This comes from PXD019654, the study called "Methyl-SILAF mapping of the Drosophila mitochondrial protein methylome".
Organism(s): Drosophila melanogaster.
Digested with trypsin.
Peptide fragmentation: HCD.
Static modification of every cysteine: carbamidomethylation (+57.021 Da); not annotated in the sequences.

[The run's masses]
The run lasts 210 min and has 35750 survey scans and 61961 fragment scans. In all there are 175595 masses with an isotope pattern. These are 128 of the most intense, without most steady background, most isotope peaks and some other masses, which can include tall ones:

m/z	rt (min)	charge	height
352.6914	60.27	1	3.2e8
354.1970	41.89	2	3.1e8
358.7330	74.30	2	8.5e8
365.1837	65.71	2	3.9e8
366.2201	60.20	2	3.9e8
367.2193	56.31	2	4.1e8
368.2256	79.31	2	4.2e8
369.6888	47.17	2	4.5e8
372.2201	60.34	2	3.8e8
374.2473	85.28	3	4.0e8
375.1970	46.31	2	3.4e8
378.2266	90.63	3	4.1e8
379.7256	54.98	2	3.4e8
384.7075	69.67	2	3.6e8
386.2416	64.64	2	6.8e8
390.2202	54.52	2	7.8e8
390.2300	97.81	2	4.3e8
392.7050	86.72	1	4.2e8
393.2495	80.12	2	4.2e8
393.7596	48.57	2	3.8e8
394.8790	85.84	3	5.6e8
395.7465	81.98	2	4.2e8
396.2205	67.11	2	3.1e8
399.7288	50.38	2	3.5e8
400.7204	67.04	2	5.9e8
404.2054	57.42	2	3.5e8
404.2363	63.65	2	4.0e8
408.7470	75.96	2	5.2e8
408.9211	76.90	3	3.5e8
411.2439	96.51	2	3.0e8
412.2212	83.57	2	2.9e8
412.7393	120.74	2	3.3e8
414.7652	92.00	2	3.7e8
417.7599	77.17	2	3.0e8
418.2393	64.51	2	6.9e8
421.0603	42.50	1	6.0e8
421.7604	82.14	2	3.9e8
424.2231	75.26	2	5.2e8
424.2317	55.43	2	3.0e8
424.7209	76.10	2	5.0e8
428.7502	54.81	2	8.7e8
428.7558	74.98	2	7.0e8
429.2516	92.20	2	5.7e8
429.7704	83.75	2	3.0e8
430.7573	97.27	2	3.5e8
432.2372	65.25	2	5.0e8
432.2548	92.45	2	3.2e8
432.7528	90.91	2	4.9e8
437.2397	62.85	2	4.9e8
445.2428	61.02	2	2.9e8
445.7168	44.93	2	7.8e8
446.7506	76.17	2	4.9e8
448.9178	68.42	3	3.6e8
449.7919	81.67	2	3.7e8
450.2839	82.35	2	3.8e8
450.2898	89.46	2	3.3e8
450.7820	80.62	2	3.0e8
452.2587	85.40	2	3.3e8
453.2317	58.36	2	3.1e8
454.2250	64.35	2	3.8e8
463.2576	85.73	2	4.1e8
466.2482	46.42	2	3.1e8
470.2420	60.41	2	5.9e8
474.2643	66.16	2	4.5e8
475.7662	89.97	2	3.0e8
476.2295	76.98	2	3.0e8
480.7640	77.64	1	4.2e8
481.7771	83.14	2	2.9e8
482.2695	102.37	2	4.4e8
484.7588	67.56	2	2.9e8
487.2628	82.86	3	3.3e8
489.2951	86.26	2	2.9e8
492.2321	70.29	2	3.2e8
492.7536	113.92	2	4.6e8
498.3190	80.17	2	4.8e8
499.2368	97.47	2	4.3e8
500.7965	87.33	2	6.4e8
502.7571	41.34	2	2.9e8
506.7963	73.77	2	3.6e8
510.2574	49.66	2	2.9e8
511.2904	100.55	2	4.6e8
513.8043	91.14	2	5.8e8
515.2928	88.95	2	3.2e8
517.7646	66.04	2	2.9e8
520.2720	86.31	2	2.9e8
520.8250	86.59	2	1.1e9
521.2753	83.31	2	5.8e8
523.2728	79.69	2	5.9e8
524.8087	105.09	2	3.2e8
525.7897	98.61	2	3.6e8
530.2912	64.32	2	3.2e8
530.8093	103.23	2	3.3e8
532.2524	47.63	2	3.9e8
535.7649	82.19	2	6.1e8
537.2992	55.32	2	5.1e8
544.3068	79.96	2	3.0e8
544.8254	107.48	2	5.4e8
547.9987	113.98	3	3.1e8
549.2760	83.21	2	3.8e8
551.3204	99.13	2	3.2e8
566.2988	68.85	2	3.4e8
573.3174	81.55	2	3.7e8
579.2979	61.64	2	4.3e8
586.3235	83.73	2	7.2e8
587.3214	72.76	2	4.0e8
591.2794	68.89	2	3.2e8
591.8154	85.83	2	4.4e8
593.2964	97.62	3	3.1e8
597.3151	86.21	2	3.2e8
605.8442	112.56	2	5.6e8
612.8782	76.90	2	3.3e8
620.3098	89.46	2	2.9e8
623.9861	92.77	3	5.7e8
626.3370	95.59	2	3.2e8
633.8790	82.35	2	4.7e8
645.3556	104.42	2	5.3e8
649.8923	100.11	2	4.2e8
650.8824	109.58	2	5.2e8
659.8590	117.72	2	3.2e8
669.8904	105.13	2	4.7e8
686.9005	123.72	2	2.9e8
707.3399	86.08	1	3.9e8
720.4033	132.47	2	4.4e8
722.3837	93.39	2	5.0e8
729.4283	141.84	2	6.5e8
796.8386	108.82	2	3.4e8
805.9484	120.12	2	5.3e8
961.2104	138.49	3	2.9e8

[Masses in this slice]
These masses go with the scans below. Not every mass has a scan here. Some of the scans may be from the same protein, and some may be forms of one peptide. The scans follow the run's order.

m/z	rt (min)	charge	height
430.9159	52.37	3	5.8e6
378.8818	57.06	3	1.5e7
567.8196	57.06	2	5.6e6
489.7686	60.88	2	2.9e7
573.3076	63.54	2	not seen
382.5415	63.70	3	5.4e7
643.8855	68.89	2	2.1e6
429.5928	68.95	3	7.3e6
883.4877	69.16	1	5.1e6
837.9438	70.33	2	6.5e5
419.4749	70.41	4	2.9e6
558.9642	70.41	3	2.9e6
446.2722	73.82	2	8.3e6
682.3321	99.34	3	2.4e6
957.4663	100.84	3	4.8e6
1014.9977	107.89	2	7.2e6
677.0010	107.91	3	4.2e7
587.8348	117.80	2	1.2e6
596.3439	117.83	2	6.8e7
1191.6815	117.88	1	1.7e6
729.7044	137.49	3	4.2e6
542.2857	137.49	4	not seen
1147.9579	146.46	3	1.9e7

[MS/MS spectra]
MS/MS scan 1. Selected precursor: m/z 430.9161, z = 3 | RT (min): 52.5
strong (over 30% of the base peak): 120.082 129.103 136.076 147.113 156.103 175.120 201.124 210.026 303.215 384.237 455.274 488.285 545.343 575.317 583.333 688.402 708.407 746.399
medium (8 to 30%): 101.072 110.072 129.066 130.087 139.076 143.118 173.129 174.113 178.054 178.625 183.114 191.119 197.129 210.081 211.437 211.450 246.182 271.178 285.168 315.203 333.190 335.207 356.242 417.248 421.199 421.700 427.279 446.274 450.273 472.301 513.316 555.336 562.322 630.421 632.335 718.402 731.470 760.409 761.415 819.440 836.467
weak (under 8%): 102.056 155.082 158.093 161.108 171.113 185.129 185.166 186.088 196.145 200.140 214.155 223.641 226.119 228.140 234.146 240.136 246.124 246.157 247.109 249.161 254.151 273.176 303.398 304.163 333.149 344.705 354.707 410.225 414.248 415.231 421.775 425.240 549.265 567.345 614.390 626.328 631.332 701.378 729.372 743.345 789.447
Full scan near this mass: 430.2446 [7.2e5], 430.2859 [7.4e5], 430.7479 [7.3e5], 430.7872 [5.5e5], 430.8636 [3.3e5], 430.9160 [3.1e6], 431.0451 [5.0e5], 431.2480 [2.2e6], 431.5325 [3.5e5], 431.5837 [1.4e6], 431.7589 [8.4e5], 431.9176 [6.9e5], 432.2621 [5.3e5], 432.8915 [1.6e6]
Best hit: RQVAQYIEKR (99%)
Source protein: alanine transaminase (Alat, Q9VYD9)
Ions assigned: [(175.120, "y(1)"), (303.215, "y(2)"), (545.343, "y(4)"), (273.176, "y(4)++"), (708.407, "y(5)"), (354.707, "y(5)++"), (836.467, "y(6)"), (285.168, "b(2)"), (384.237, "b(3)"), (455.274, "b(4)"), (228.140, "b(4)++"), (583.333, "b(5)"), (746.399, "b(6)"), (158.093, "y(1)-NH3"), (414.248, "y(3)-H2O"), (415.231, "y(3)-NH3"), (819.440, "y(6)-NH3"), (410.225, "y(6)-NH3++"), (729.372, "b(6)-NH3"), (356.242, "a(3)"), (427.279, "a(4)"), (555.336, "a(5)"), (718.402, "a(6)"), (425.240, "prec-NH3+++"), (101.072, "imm. Q"), (102.056, "imm. E"), (136.076, "imm. Y")]

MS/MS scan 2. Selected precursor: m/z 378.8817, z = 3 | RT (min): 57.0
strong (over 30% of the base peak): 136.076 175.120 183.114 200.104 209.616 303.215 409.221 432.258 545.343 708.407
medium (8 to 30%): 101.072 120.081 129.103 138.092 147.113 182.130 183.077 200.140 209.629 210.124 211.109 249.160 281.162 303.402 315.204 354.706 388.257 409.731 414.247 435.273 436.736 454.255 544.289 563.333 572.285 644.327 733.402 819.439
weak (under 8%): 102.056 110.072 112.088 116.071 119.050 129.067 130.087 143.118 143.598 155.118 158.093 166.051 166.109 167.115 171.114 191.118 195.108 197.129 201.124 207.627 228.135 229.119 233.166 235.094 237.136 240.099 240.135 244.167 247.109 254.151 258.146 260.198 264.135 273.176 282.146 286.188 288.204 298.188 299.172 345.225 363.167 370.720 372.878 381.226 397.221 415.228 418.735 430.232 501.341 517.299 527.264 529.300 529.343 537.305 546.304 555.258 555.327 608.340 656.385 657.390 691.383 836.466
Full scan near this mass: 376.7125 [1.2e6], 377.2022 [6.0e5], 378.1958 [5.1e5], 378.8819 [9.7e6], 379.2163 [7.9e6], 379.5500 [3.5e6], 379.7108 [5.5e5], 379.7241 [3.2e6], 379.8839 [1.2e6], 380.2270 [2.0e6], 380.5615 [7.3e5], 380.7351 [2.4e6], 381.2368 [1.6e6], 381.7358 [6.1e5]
Relative to scan 1, the neutral mass is about 156.10 Da lighter. The peaks in common include that scan's y(1), y(2), y(4), y(4)++, y(5), y(5)++ and y(6). Moved by the same mass: that scan's b(3) to 228.135 (b(2) here), b(4) to 299.172 (b(3) here).
Best hit: QVAQYIEKR (99%)
Source protein: alanine transaminase (Alat, Q9VYD9)
Ions assigned: [(175.120, "y(1)"), (303.215, "y(2)"), (432.258, "y(3)"), (545.343, "y(4)"), (273.176, "y(4)++"), (708.407, "y(5)"), (354.706, "y(5)++"), (836.466, "y(6)"), (418.735, "y(6)++"), (454.255, "y(7)++"), (228.135, "b(2)"), (299.172, "b(3)"), (158.093, "y(1)-NH3"), (286.188, "y(2)-NH3"), (143.598, "y(2)-NH3++"), (414.247, "y(3)-H2O"), (415.228, "y(3)-NH3"), (207.627, "y(3)-H2O++"), (691.383, "y(5)-NH3"), (819.439, "y(6)-NH3"), (409.731, "y(6)-H2O++"), (210.124, "b(2)-H2O"), (211.109, "b(2)-NH3"), (281.162, "b(3)-H2O"), (282.146, "b(3)-NH3"), (409.221, "b(4)-H2O"), (572.285, "b(5)-H2O"), (101.072, "a(1)"), (200.140, "a(2)"), (372.878, "prec-H2O+++"), (143.118, "internal VA-CO"), (171.114, "internal VA"), (200.104, "internal AQ"), (240.135, "internal EK-H2O"), (258.146, "internal EK"), (363.167, "internal AQY"), (102.056, "imm. E"), (112.088, "imm. R-NH3"), (136.076, "imm. Y")]

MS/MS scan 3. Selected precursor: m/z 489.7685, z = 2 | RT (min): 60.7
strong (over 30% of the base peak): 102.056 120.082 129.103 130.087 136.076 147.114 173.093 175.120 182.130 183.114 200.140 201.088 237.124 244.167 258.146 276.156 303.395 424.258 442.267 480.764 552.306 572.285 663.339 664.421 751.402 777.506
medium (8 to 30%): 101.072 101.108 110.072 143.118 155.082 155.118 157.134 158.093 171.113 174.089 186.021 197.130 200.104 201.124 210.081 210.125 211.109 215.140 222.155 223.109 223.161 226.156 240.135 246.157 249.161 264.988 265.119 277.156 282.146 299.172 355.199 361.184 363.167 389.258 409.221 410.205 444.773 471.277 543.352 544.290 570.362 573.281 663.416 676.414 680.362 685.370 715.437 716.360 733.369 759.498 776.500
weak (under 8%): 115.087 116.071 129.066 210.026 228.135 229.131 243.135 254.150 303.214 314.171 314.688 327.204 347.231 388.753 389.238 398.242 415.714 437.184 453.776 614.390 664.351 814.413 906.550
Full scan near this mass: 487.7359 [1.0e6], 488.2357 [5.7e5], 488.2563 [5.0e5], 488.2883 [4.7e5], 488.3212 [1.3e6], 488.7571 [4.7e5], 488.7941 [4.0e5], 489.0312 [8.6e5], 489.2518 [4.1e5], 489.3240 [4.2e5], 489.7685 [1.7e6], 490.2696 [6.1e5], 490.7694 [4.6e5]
Compared with scan 2, the neutral mass is about 156.10 Da lighter. Recurring here: scan 2's b(2) and b(3). Moved by the same mass: scan 2's y(2) to 147.114 (y(1) here), y(3) to 276.156 (y(2) here), y(4) to 389.238 (y(3) here), y(5) to 552.306 (y(4) here), y(6) to 680.362 (y(5) here).
Best hit: QVAQYIEK (99%)
Source protein: alanine transaminase (Alat, Q9VYD9)
Ions assigned: [(147.114, "y(1)"), (276.156, "y(2)"), (389.238, "y(3)"), (552.306, "y(4)"), (680.362, "y(5)"), (751.402, "y(6)"), (228.135, "b(2)"), (299.172, "b(3)"), (129.103, "y(1)-H2O"), (130.087, "y(1)-NH3"), (258.146, "y(2)-H2O"), (663.339, "y(5)-NH3"), (210.125, "b(2)-H2O"), (211.109, "b(2)-NH3"), (282.146, "b(3)-NH3"), (409.221, "b(4)-H2O"), (410.205, "b(4)-NH3"), (572.285, "b(5)-H2O"), (685.370, "b(6)-H2O"), (814.413, "b(7)-H2O"), (101.072, "a(1)"), (200.140, "a(2)"), (480.764, "prec-H2O++"), (363.167, "internal AQY"), (101.108, "imm. K"), (102.056, "imm. E"), (136.076, "imm. Y")]
Likely co-fragmented peptide: TYTAPVVTK/2 at m/z 490.28, with b(2) 265.119, y(3) 347.231, y(5) 543.352, y(6) 614.390, y(7) 715.437

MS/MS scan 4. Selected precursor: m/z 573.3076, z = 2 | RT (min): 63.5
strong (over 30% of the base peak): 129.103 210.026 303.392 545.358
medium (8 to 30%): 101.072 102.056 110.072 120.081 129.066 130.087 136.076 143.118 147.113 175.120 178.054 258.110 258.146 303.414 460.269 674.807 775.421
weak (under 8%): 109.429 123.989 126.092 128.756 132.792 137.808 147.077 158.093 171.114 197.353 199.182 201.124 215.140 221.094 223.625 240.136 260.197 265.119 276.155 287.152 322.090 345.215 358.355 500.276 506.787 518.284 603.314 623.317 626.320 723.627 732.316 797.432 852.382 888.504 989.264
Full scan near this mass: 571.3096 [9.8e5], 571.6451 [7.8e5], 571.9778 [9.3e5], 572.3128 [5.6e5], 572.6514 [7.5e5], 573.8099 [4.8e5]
Best hit: AGEIEKELEK (99%)
Source protein: alanine transaminase (Alat, Q9VYD9)
Ions assigned: [(147.113, "y(1)"), (276.155, "y(2)"), (518.284, "y(4)"), (775.421, "y(6)"), (888.504, "y(7)"), (129.066, "b(2)"), (258.110, "b(3)"), (129.103, "y(1)-H2O"), (130.087, "y(1)-NH3"), (258.146, "y(2)-H2O"), (500.276, "y(4)-H2O"), (101.072, "a(2)"), (102.056, "imm. E")]

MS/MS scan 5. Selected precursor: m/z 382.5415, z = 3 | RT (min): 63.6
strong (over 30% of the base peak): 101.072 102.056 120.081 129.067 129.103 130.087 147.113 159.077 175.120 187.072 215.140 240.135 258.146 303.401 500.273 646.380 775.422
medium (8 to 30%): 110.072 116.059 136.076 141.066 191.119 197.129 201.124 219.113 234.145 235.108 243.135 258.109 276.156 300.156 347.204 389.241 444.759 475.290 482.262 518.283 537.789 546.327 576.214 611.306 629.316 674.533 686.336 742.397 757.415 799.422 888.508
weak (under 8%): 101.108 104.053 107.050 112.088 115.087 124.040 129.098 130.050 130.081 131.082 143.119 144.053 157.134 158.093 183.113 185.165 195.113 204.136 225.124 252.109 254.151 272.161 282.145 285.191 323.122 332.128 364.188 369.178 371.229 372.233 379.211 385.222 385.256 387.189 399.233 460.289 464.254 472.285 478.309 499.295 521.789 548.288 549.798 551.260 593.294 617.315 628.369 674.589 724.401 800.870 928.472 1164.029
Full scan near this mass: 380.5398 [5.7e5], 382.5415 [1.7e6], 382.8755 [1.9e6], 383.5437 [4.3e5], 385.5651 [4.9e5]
Same neutral mass as scan 4, at another charge and at about the same time. Shared peaks include that scan's b(2), b(3), y(1), y(2), y(4), y(6) and y(7).
Best hit: AGEIEKELEK (99%)
Source protein: alanine transaminase (Alat, Q9VYD9)
Ions assigned: [(147.113, "y(1)"), (276.156, "y(2)"), (389.241, "y(3)"), (518.283, "y(4)"), (646.380, "y(5)"), (775.422, "y(6)"), (888.508, "y(7)"), (444.759, "y(7)++"), (537.789, "y(9)++"), (129.067, "b(2)"), (258.109, "b(3)"), (129.103, "y(1)-H2O"), (130.087, "y(1)-NH3"), (258.146, "y(2)-H2O"), (371.229, "y(3)-H2O"), (500.273, "y(4)-H2O"), (628.369, "y(5)-H2O"), (757.415, "y(6)-H2O"), (379.211, "y(6)-H2O++"), (611.306, "b(6)-NH3"), (101.072, "a(2)"), (282.145, "internal GEI-H2O"), (300.156, "internal GEI"), (369.178, "internal EKE-H2O"), (387.189, "internal EKE"), (101.108, "imm. K"), (102.056, "imm. E")]

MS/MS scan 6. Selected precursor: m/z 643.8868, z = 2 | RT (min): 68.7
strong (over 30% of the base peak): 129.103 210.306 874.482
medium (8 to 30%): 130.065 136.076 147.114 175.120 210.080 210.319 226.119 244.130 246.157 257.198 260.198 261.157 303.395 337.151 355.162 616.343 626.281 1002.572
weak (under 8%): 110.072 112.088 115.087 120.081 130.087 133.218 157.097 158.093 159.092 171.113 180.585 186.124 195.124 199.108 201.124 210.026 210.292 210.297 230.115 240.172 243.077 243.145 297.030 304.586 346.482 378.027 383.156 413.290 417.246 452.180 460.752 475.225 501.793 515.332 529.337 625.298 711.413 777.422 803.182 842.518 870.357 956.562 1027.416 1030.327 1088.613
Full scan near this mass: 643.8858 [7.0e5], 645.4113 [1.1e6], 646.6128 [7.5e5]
Best hit: GVKKPFDQVIR (98%)
Source protein: alanine transaminase (Alat, Q9VYD9)
Ions assigned: [(175.120, "y(1)"), (515.332, "y(4)"), (777.422, "y(6)"), (874.482, "y(7)"), (1002.572, "y(8)"), (501.793, "y(8)++"), (157.097, "b(2)"), (413.290, "b(4)"), (158.093, "y(1)-NH3"), (129.103, "a(2)"), (257.198, "a(3)"), (112.088, "imm. R-NH3"), (120.081, "imm. F")]

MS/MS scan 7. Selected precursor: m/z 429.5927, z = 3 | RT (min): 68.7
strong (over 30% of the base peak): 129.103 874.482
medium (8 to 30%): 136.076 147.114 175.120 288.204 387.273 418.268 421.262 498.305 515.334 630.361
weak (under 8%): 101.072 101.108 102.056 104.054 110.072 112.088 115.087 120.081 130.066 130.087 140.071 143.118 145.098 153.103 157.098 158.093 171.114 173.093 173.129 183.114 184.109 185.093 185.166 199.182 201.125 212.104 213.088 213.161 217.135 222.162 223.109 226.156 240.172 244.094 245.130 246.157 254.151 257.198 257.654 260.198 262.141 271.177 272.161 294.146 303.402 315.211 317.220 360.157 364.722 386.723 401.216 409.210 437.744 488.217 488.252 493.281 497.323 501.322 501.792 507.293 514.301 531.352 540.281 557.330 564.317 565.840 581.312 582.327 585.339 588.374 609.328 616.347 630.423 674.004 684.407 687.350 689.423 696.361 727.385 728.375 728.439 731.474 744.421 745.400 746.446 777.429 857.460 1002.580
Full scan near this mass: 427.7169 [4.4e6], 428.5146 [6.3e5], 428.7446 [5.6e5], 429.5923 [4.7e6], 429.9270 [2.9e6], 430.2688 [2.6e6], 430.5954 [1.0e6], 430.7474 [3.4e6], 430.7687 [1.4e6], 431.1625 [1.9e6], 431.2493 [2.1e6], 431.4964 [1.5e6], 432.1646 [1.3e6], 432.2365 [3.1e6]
The same neutral mass as scan 6, at another charge and at about the same time. The peaks in common include scan 6's b(2), y(1), y(4), y(6), y(7), y(8) and y(8)++.
Best hit: GVKKPFDQVIR (99%)
Source protein: alanine transaminase (Alat, Q9VYD9)
Ions assigned: [(175.120, "y(1)"), (288.204, "y(2)"), (387.273, "y(3)"), (515.334, "y(4)"), (630.361, "y(5)"), (777.429, "y(6)"), (874.482, "y(7)"), (437.744, "y(7)++"), (1002.580, "y(8)"), (501.792, "y(8)++"), (565.840, "y(9)++"), (157.098, "b(2)"), (386.723, "b(7)++"), (158.093, "y(1)-NH3"), (271.177, "y(2)-NH3"), (497.323, "y(4)-H2O"), (498.305, "y(4)-NH3"), (857.460, "y(7)-NH3"), (493.281, "y(8)-NH3++"), (557.330, "y(9)-NH3++"), (129.103, "a(2)"), (257.198, "a(3)"), (185.166, "internal VI-CO"), (213.161, "internal VI"), (217.135, "internal PF-CO"), (226.156, "internal KP"), (244.094, "internal DQ"), (245.130, "internal PF"), (360.157, "internal PFD"), (488.217, "internal PFDQ"), (488.252, "internal KPFD"), (501.322, "internal KKPF"), (101.072, "imm. Q"), (101.108, "imm. K"), (112.088, "imm. R-NH3"), (120.081, "imm. F")]
Likely co-fragmented peptide: QTVITGIK/2 at m/z 430.27, with y(1) 147.114, y(2) 260.198, y(3) 317.220, y(4) 418.268, y(5) 531.352, y(6) 630.423, y(7) 731.474

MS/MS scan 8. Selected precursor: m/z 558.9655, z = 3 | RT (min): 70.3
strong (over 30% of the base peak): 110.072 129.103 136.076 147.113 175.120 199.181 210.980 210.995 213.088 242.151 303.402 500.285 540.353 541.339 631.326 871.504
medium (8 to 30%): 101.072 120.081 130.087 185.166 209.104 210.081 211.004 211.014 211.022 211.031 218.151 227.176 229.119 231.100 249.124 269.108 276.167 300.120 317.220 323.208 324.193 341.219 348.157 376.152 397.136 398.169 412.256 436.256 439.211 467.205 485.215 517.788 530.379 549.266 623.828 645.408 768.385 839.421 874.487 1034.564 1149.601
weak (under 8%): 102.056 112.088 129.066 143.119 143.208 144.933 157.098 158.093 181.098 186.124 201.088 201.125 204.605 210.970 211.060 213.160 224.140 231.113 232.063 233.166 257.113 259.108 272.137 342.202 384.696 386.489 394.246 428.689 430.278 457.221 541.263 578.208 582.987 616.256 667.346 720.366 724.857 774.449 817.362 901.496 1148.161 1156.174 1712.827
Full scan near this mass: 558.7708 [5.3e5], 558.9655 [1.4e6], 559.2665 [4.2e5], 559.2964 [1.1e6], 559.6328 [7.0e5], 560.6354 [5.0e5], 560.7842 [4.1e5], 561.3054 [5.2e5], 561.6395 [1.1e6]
Best hit: LLDSPDYPEDVKKR (99%)
Source protein: alanine transaminase (Alat, Q9VYD9)
Ions assigned: [(175.120, "y(1)"), (530.379, "y(4)"), (645.408, "y(5)"), (323.208, "y(5)++"), (774.449, "y(6)"), (871.504, "y(7)"), (436.256, "y(7)++"), (1034.564, "y(8)"), (517.788, "y(8)++"), (1149.601, "y(9)"), (623.828, "y(10)++"), (667.346, "y(11)++"), (724.857, "y(12)++"), (227.176, "b(2)"), (342.202, "b(3)"), (158.093, "y(1)-NH3"), (324.193, "b(3)-H2O"), (199.181, "a(2)"), (300.120, "internal DSP"), (376.152, "internal PDY"), (102.056, "imm. E"), (112.088, "imm. R-NH3"), (136.076, "imm. Y")]

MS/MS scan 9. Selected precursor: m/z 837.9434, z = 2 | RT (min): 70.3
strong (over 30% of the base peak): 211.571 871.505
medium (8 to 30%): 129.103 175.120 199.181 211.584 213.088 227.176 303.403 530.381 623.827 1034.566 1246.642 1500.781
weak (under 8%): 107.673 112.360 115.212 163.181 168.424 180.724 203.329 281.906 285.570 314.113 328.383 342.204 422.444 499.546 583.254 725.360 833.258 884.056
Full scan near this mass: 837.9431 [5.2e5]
The same neutral mass as scan 8, at another charge and at about the same time. Recurring here: scan 8's b(2), b(3), y(1), y(4), y(7), y(8) and y(10)++.
Best hit: LLDSPDYPEDVKKR (99%)
Source protein: alanine transaminase (Alat, Q9VYD9)
Ions assigned: [(175.120, "y(1)"), (530.381, "y(4)"), (871.505, "y(7)"), (1034.566, "y(8)"), (1246.642, "y(10)"), (623.827, "y(10)++"), (227.176, "b(2)"), (342.204, "b(3)"), (199.181, "a(2)")]

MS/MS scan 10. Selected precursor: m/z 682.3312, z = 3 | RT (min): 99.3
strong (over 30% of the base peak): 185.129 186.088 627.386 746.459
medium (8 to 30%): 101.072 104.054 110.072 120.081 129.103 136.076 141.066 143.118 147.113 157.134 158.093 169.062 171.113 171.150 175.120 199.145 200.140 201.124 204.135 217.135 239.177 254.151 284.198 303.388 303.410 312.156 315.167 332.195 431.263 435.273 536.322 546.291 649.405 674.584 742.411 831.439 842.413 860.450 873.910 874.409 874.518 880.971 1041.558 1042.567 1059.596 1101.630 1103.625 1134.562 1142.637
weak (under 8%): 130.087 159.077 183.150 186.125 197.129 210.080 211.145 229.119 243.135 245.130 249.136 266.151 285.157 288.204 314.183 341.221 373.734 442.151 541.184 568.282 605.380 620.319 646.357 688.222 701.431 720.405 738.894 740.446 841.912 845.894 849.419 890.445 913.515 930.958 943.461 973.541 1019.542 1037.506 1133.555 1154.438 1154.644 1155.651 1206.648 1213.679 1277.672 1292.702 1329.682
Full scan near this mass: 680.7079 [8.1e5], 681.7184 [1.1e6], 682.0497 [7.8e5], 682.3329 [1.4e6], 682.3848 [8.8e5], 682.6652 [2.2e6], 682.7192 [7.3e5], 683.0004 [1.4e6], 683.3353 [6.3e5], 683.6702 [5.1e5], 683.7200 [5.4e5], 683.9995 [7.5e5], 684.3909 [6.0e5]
Best hit: ANIGDCHAM(ox)GQQPLTFLR (99%)
Source protein: alanine transaminase (Alat, Q9VYD9)
Ions assigned: [(175.120, "y(1)"), (288.204, "y(2)"), (435.273, "y(3)"), (536.322, "y(4)"), (649.405, "y(5)"), (746.459, "y(6)"), (373.734, "y(6)++"), (874.518, "y(7)"), (1059.596, "y(9)"), (1277.672, "y(11)"), (873.910, "y(15)++"), (186.088, "b(2)"), (1042.567, "y(9)-NH3"), (1142.637, "y(10)-CH4SO"), (1213.679, "y(11)-CH4SO"), (841.912, "y(15)-CH4SO++"), (169.062, "b(2)-NH3"), (1154.438, "b(11)-NH3"), (158.093, "a(2)"), (285.157, "internal NIG"), (101.072, "imm. Q"), (104.054, "imm. M"), (110.072, "imm. H"), (120.081, "imm. F"), (842.413, "y(15)-CH4SO++ isotope"), (874.409, "y(15)++ isotope")]
Likely co-fragmented peptide: LAVVANPSHLEAVDPVVQGK/3 at m/z 681.72, with y(1) 147.113, b(2) 185.129, y(2) 204.135, b(3) 284.198, y(3) 332.195, y(4) 431.263, y(6) 627.386, y(7) 742.411, y(10) 1041.558, y(11) 1154.644

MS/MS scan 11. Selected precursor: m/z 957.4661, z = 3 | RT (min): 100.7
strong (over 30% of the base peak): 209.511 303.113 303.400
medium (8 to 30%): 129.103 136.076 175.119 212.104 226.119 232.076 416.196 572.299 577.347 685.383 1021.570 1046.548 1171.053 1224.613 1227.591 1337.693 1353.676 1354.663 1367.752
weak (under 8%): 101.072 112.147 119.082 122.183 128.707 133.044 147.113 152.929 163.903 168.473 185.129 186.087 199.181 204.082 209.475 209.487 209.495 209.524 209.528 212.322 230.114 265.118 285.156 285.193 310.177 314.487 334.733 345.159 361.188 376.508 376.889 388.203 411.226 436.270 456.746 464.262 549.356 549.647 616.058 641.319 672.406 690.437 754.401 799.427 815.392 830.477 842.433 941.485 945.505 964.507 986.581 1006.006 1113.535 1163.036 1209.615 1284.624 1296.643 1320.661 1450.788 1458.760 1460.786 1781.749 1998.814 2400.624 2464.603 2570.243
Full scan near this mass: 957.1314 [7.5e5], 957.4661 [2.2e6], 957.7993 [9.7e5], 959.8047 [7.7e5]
Best hit: RACAILNGCQGQSVGSYTDSAGLEVVR at M+2 (65%) or RACAILNGCQ(deam)GQSVGSYTDSAGLEVVR at M+1 (10%) or RACAILNGCQGQ(deam)SVGSYTDSAGLEVVR at M+1 (10%)
Source protein: alanine transaminase (Alat, Q9VYD9)
Ions assigned for the leading candidate: [(175.119, "y(1)"), (672.406, "y(6)"), (830.477, "y(8)"), (945.505, "y(9)"), (1046.548, "y(10)"), (1209.615, "y(11)"), (1296.643, "y(12)"), (1353.676, "y(13)"), (230.114, "b(4)++"), (572.299, "b(5)"), (685.383, "b(6)"), (799.427, "b(7)"), (101.072, "imm. Q"), (133.044, "imm. C(cam)"), (136.076, "imm. Y")]

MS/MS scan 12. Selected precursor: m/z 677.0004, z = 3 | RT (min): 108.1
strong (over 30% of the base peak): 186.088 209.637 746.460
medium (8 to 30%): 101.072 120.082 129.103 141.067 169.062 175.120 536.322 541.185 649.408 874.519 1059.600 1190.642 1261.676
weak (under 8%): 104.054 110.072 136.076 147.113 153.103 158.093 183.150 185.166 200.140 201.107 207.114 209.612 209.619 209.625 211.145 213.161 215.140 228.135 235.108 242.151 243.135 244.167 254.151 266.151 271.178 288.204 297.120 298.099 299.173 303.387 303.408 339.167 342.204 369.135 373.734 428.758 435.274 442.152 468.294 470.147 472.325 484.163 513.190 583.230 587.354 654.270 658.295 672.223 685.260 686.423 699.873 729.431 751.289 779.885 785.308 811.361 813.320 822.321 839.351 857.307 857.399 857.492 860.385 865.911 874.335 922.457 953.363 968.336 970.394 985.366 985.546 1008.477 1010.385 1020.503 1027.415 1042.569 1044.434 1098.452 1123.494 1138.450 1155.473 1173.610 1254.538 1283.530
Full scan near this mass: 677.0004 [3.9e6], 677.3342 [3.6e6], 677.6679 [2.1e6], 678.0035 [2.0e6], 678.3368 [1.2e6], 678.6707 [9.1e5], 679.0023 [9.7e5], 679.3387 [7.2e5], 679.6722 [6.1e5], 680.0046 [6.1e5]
Relative to scan 10, this peptide measures about 15.99 Da lighter. Shared peaks include scan 10's y(2), y(3), y(4), y(5), y(6), y(6)++, y(7) and y(9). Shifted by that mass, divided by the ion's charge: scan 10's y(11) to 1261.676, y(15)++ to 865.911.
Best hit: ANIGDCHAMGQQPLTFLR (99%)
Source protein: alanine transaminase (Alat, Q9VYD9)
Ions assigned: [(175.120, "y(1)"), (288.204, "y(2)"), (435.274, "y(3)"), (536.322, "y(4)"), (649.408, "y(5)"), (746.460, "y(6)"), (373.734, "y(6)++"), (874.519, "y(7)"), (1059.600, "y(9)"), (1190.642, "y(10)"), (1261.676, "y(11)"), (699.873, "y(12)++"), (779.885, "y(13)++"), (865.911, "y(15)++"), (922.457, "y(16)++"), (186.088, "b(2)"), (299.173, "b(3)"), (839.351, "b(8)"), (970.394, "b(9)"), (1027.415, "b(10)"), (1155.473, "b(11)"), (1283.530, "b(12)"), (209.625, "y(3)-NH3++"), (729.431, "y(6)-NH3"), (857.492, "y(7)-NH3"), (428.758, "y(7)-H2O++"), (985.546, "y(8)-NH3"), (1042.569, "y(9)-NH3"), (1173.610, "y(10)-NH3"), (857.399, "y(15)-NH3++"), (169.062, "b(2)-NH3"), (339.167, "b(4)-NH3"), (751.289, "b(7)-NH3"), (822.321, "b(8)-NH3"), (953.363, "b(9)-NH3"), (1010.385, "b(10)-NH3"), (1138.450, "b(11)-NH3"), (158.093, "a(2)"), (271.178, "a(3)"), (811.361, "a(8)"), (183.150, "internal PL-CO"), (200.140, "internal NI-CO"), (211.145, "internal PL"), (215.140, "internal LT"), (228.135, "internal NI"), (298.099, "internal CH"), (369.135, "internal CHA"), (470.147, "internal GDCH"), (484.163, "internal DCHA"), (101.072, "imm. Q"), (104.054, "imm. M"), (110.072, "imm. H"), (120.082, "imm. F")]

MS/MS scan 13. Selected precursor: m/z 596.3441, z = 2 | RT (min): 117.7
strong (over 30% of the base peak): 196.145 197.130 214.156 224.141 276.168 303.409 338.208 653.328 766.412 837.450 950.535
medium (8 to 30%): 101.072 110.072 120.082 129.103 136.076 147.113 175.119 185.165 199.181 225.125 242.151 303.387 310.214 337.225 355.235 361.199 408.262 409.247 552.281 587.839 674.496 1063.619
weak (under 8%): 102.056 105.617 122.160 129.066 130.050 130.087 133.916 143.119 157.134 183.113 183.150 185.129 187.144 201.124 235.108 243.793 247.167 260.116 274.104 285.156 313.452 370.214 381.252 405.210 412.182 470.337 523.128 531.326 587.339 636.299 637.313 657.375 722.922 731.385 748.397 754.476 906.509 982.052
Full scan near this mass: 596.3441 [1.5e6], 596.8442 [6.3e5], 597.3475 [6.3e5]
Best hit: QLLALTFETR (99%)
Source protein: alanine transaminase (Alat, Q9VYD9)
Ions assigned: [(175.119, "y(1)"), (276.168, "y(2)"), (405.210, "y(3)"), (552.281, "y(4)"), (653.328, "y(5)"), (766.412, "y(6)"), (837.450, "y(7)"), (950.535, "y(8)"), (1063.619, "y(9)"), (242.151, "b(2)"), (355.235, "b(3)"), (636.299, "y(5)-NH3"), (748.397, "y(6)-H2O"), (224.141, "b(2)-H2O"), (225.125, "b(2)-NH3"), (337.225, "b(3)-H2O"), (338.208, "b(3)-NH3"), (408.262, "b(4)-H2O"), (409.247, "b(4)-NH3"), (101.072, "a(1)"), (214.156, "a(2)"), (587.339, "prec-H2O++"), (157.134, "internal LA-CO"), (185.129, "internal LA"), (102.056, "imm. E"), (120.082, "imm. F"), (587.839, "prec-H2O++ isotope")]

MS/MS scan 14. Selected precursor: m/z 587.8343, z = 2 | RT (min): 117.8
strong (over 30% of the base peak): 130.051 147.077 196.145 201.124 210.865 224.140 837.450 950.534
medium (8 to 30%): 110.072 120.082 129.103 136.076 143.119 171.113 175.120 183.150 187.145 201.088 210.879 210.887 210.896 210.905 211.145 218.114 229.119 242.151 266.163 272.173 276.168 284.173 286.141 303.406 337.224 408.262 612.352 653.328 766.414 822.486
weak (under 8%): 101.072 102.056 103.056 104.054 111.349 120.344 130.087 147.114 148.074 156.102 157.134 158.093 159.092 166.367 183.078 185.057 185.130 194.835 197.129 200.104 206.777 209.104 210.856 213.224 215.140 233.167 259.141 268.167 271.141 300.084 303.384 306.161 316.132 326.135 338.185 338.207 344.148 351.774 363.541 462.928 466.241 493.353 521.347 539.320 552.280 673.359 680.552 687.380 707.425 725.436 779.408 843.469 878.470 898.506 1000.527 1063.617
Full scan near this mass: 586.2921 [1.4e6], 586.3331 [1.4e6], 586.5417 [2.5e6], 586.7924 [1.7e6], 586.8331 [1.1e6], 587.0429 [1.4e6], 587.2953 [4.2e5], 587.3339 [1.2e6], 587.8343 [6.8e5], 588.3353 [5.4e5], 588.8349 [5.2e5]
Relative to scan 13, the neutral mass is about 17.02 Da lighter. The peaks in common include scan 13's y(1), y(2), y(4), y(5), y(6), y(7), y(8) and y(9). Shifted by that mass: that scan's b(3) to 338.207.
Best hit: (pyro)-QLLALTFETR (90%)
Source protein: alanine transaminase (Alat, Q9VYD9)
Ions assigned: [(175.120, "y(1)"), (276.168, "y(2)"), (552.280, "y(4)"), (653.328, "y(5)"), (766.414, "y(6)"), (837.450, "y(7)"), (950.534, "y(8)"), (1063.617, "y(9)"), (338.207, "b(3)"), (158.093, "y(1)-NH3"), (259.141, "y(2)-NH3"), (197.129, "a(2)"), (101.072, "imm. Q"), (102.056, "imm. E"), (120.082, "imm. F")]

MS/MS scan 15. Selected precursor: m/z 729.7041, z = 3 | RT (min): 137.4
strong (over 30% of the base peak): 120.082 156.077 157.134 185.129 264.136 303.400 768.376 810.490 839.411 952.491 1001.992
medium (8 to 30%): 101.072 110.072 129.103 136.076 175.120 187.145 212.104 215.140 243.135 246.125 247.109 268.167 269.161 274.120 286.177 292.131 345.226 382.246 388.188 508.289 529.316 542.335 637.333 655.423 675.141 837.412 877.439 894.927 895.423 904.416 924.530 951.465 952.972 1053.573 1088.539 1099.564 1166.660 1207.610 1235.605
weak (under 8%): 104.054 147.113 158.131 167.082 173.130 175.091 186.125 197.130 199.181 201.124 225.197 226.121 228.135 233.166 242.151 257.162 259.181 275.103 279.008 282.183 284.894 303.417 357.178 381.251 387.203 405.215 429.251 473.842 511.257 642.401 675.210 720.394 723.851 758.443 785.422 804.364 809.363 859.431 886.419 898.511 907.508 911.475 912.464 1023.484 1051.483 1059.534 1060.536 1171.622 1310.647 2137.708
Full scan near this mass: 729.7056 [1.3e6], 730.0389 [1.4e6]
Best hit: unassigned

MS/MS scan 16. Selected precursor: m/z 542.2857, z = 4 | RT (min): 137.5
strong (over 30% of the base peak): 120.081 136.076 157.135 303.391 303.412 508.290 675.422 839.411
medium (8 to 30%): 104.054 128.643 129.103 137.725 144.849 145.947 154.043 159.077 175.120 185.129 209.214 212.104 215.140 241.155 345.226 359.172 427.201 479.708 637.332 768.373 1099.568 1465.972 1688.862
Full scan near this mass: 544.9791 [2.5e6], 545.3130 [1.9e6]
Best hit: ALTLDNINPNFIAMEYAVR at M+1 (85%)
Source protein: alanine transaminase (Alat, Q9VYD9)
Ions assigned: [(175.120, "y(1)"), (345.226, "y(3)"), (508.290, "y(4)"), (637.332, "y(5)"), (768.373, "y(6)"), (839.411, "y(7)"), (1099.568, "y(9)"), (185.129, "b(2)"), (157.135, "a(2)"), (212.104, "internal NP"), (215.140, "internal LT"), (359.172, "internal PNF"), (104.054, "imm. M"), (120.081, "imm. F"), (136.076, "imm. Y")]

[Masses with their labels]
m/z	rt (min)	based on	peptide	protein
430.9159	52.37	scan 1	RQVAQYIEKR	Alat
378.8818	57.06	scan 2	QVAQYIEKR	Alat
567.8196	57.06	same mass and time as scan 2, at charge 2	QVAQYIEKR	Alat
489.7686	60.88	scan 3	QVAQYIEK	Alat
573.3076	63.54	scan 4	AGEIEKELEK	Alat
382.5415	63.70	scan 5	AGEIEKELEK	Alat
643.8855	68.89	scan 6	GVKKPFDQVIR	Alat
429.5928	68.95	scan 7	GVKKPFDQVIR	Alat
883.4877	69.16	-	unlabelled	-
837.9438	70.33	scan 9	LLDSPDYPEDVKKR	Alat
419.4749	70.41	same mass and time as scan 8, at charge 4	LLDSPDYPEDVKKR	Alat
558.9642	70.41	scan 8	LLDSPDYPEDVKKR	Alat
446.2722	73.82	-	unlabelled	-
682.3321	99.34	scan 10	ANIGDCHAM(ox)GQQPLTFLR	Alat
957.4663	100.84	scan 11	RACAILNGCQGQSVGSYTDSAGLEVVR at M+2 (uncertain)	Alat
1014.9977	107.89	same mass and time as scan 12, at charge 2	ANIGDCHAMGQQPLTFLR	Alat
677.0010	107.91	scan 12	ANIGDCHAMGQQPLTFLR	Alat
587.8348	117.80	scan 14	(pyro)-QLLALTFETR	Alat
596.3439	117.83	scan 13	QLLALTFETR	Alat
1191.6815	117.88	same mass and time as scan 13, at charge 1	QLLALTFETR	Alat
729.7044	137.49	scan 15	unlabelled	-
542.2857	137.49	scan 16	ALTLDNINPNFIAMEYAVR at M+1	Alat
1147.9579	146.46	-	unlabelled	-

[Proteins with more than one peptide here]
- Scans 1, 2, 3, 4, 5, 6, 7, 8, 9, 10, 11, 12, 13, 14 and 16: 10 peptides of alanine transaminase (Alat, Q9VYD9). These scans cover residues 100-118 and 125-223 of its 575 residues.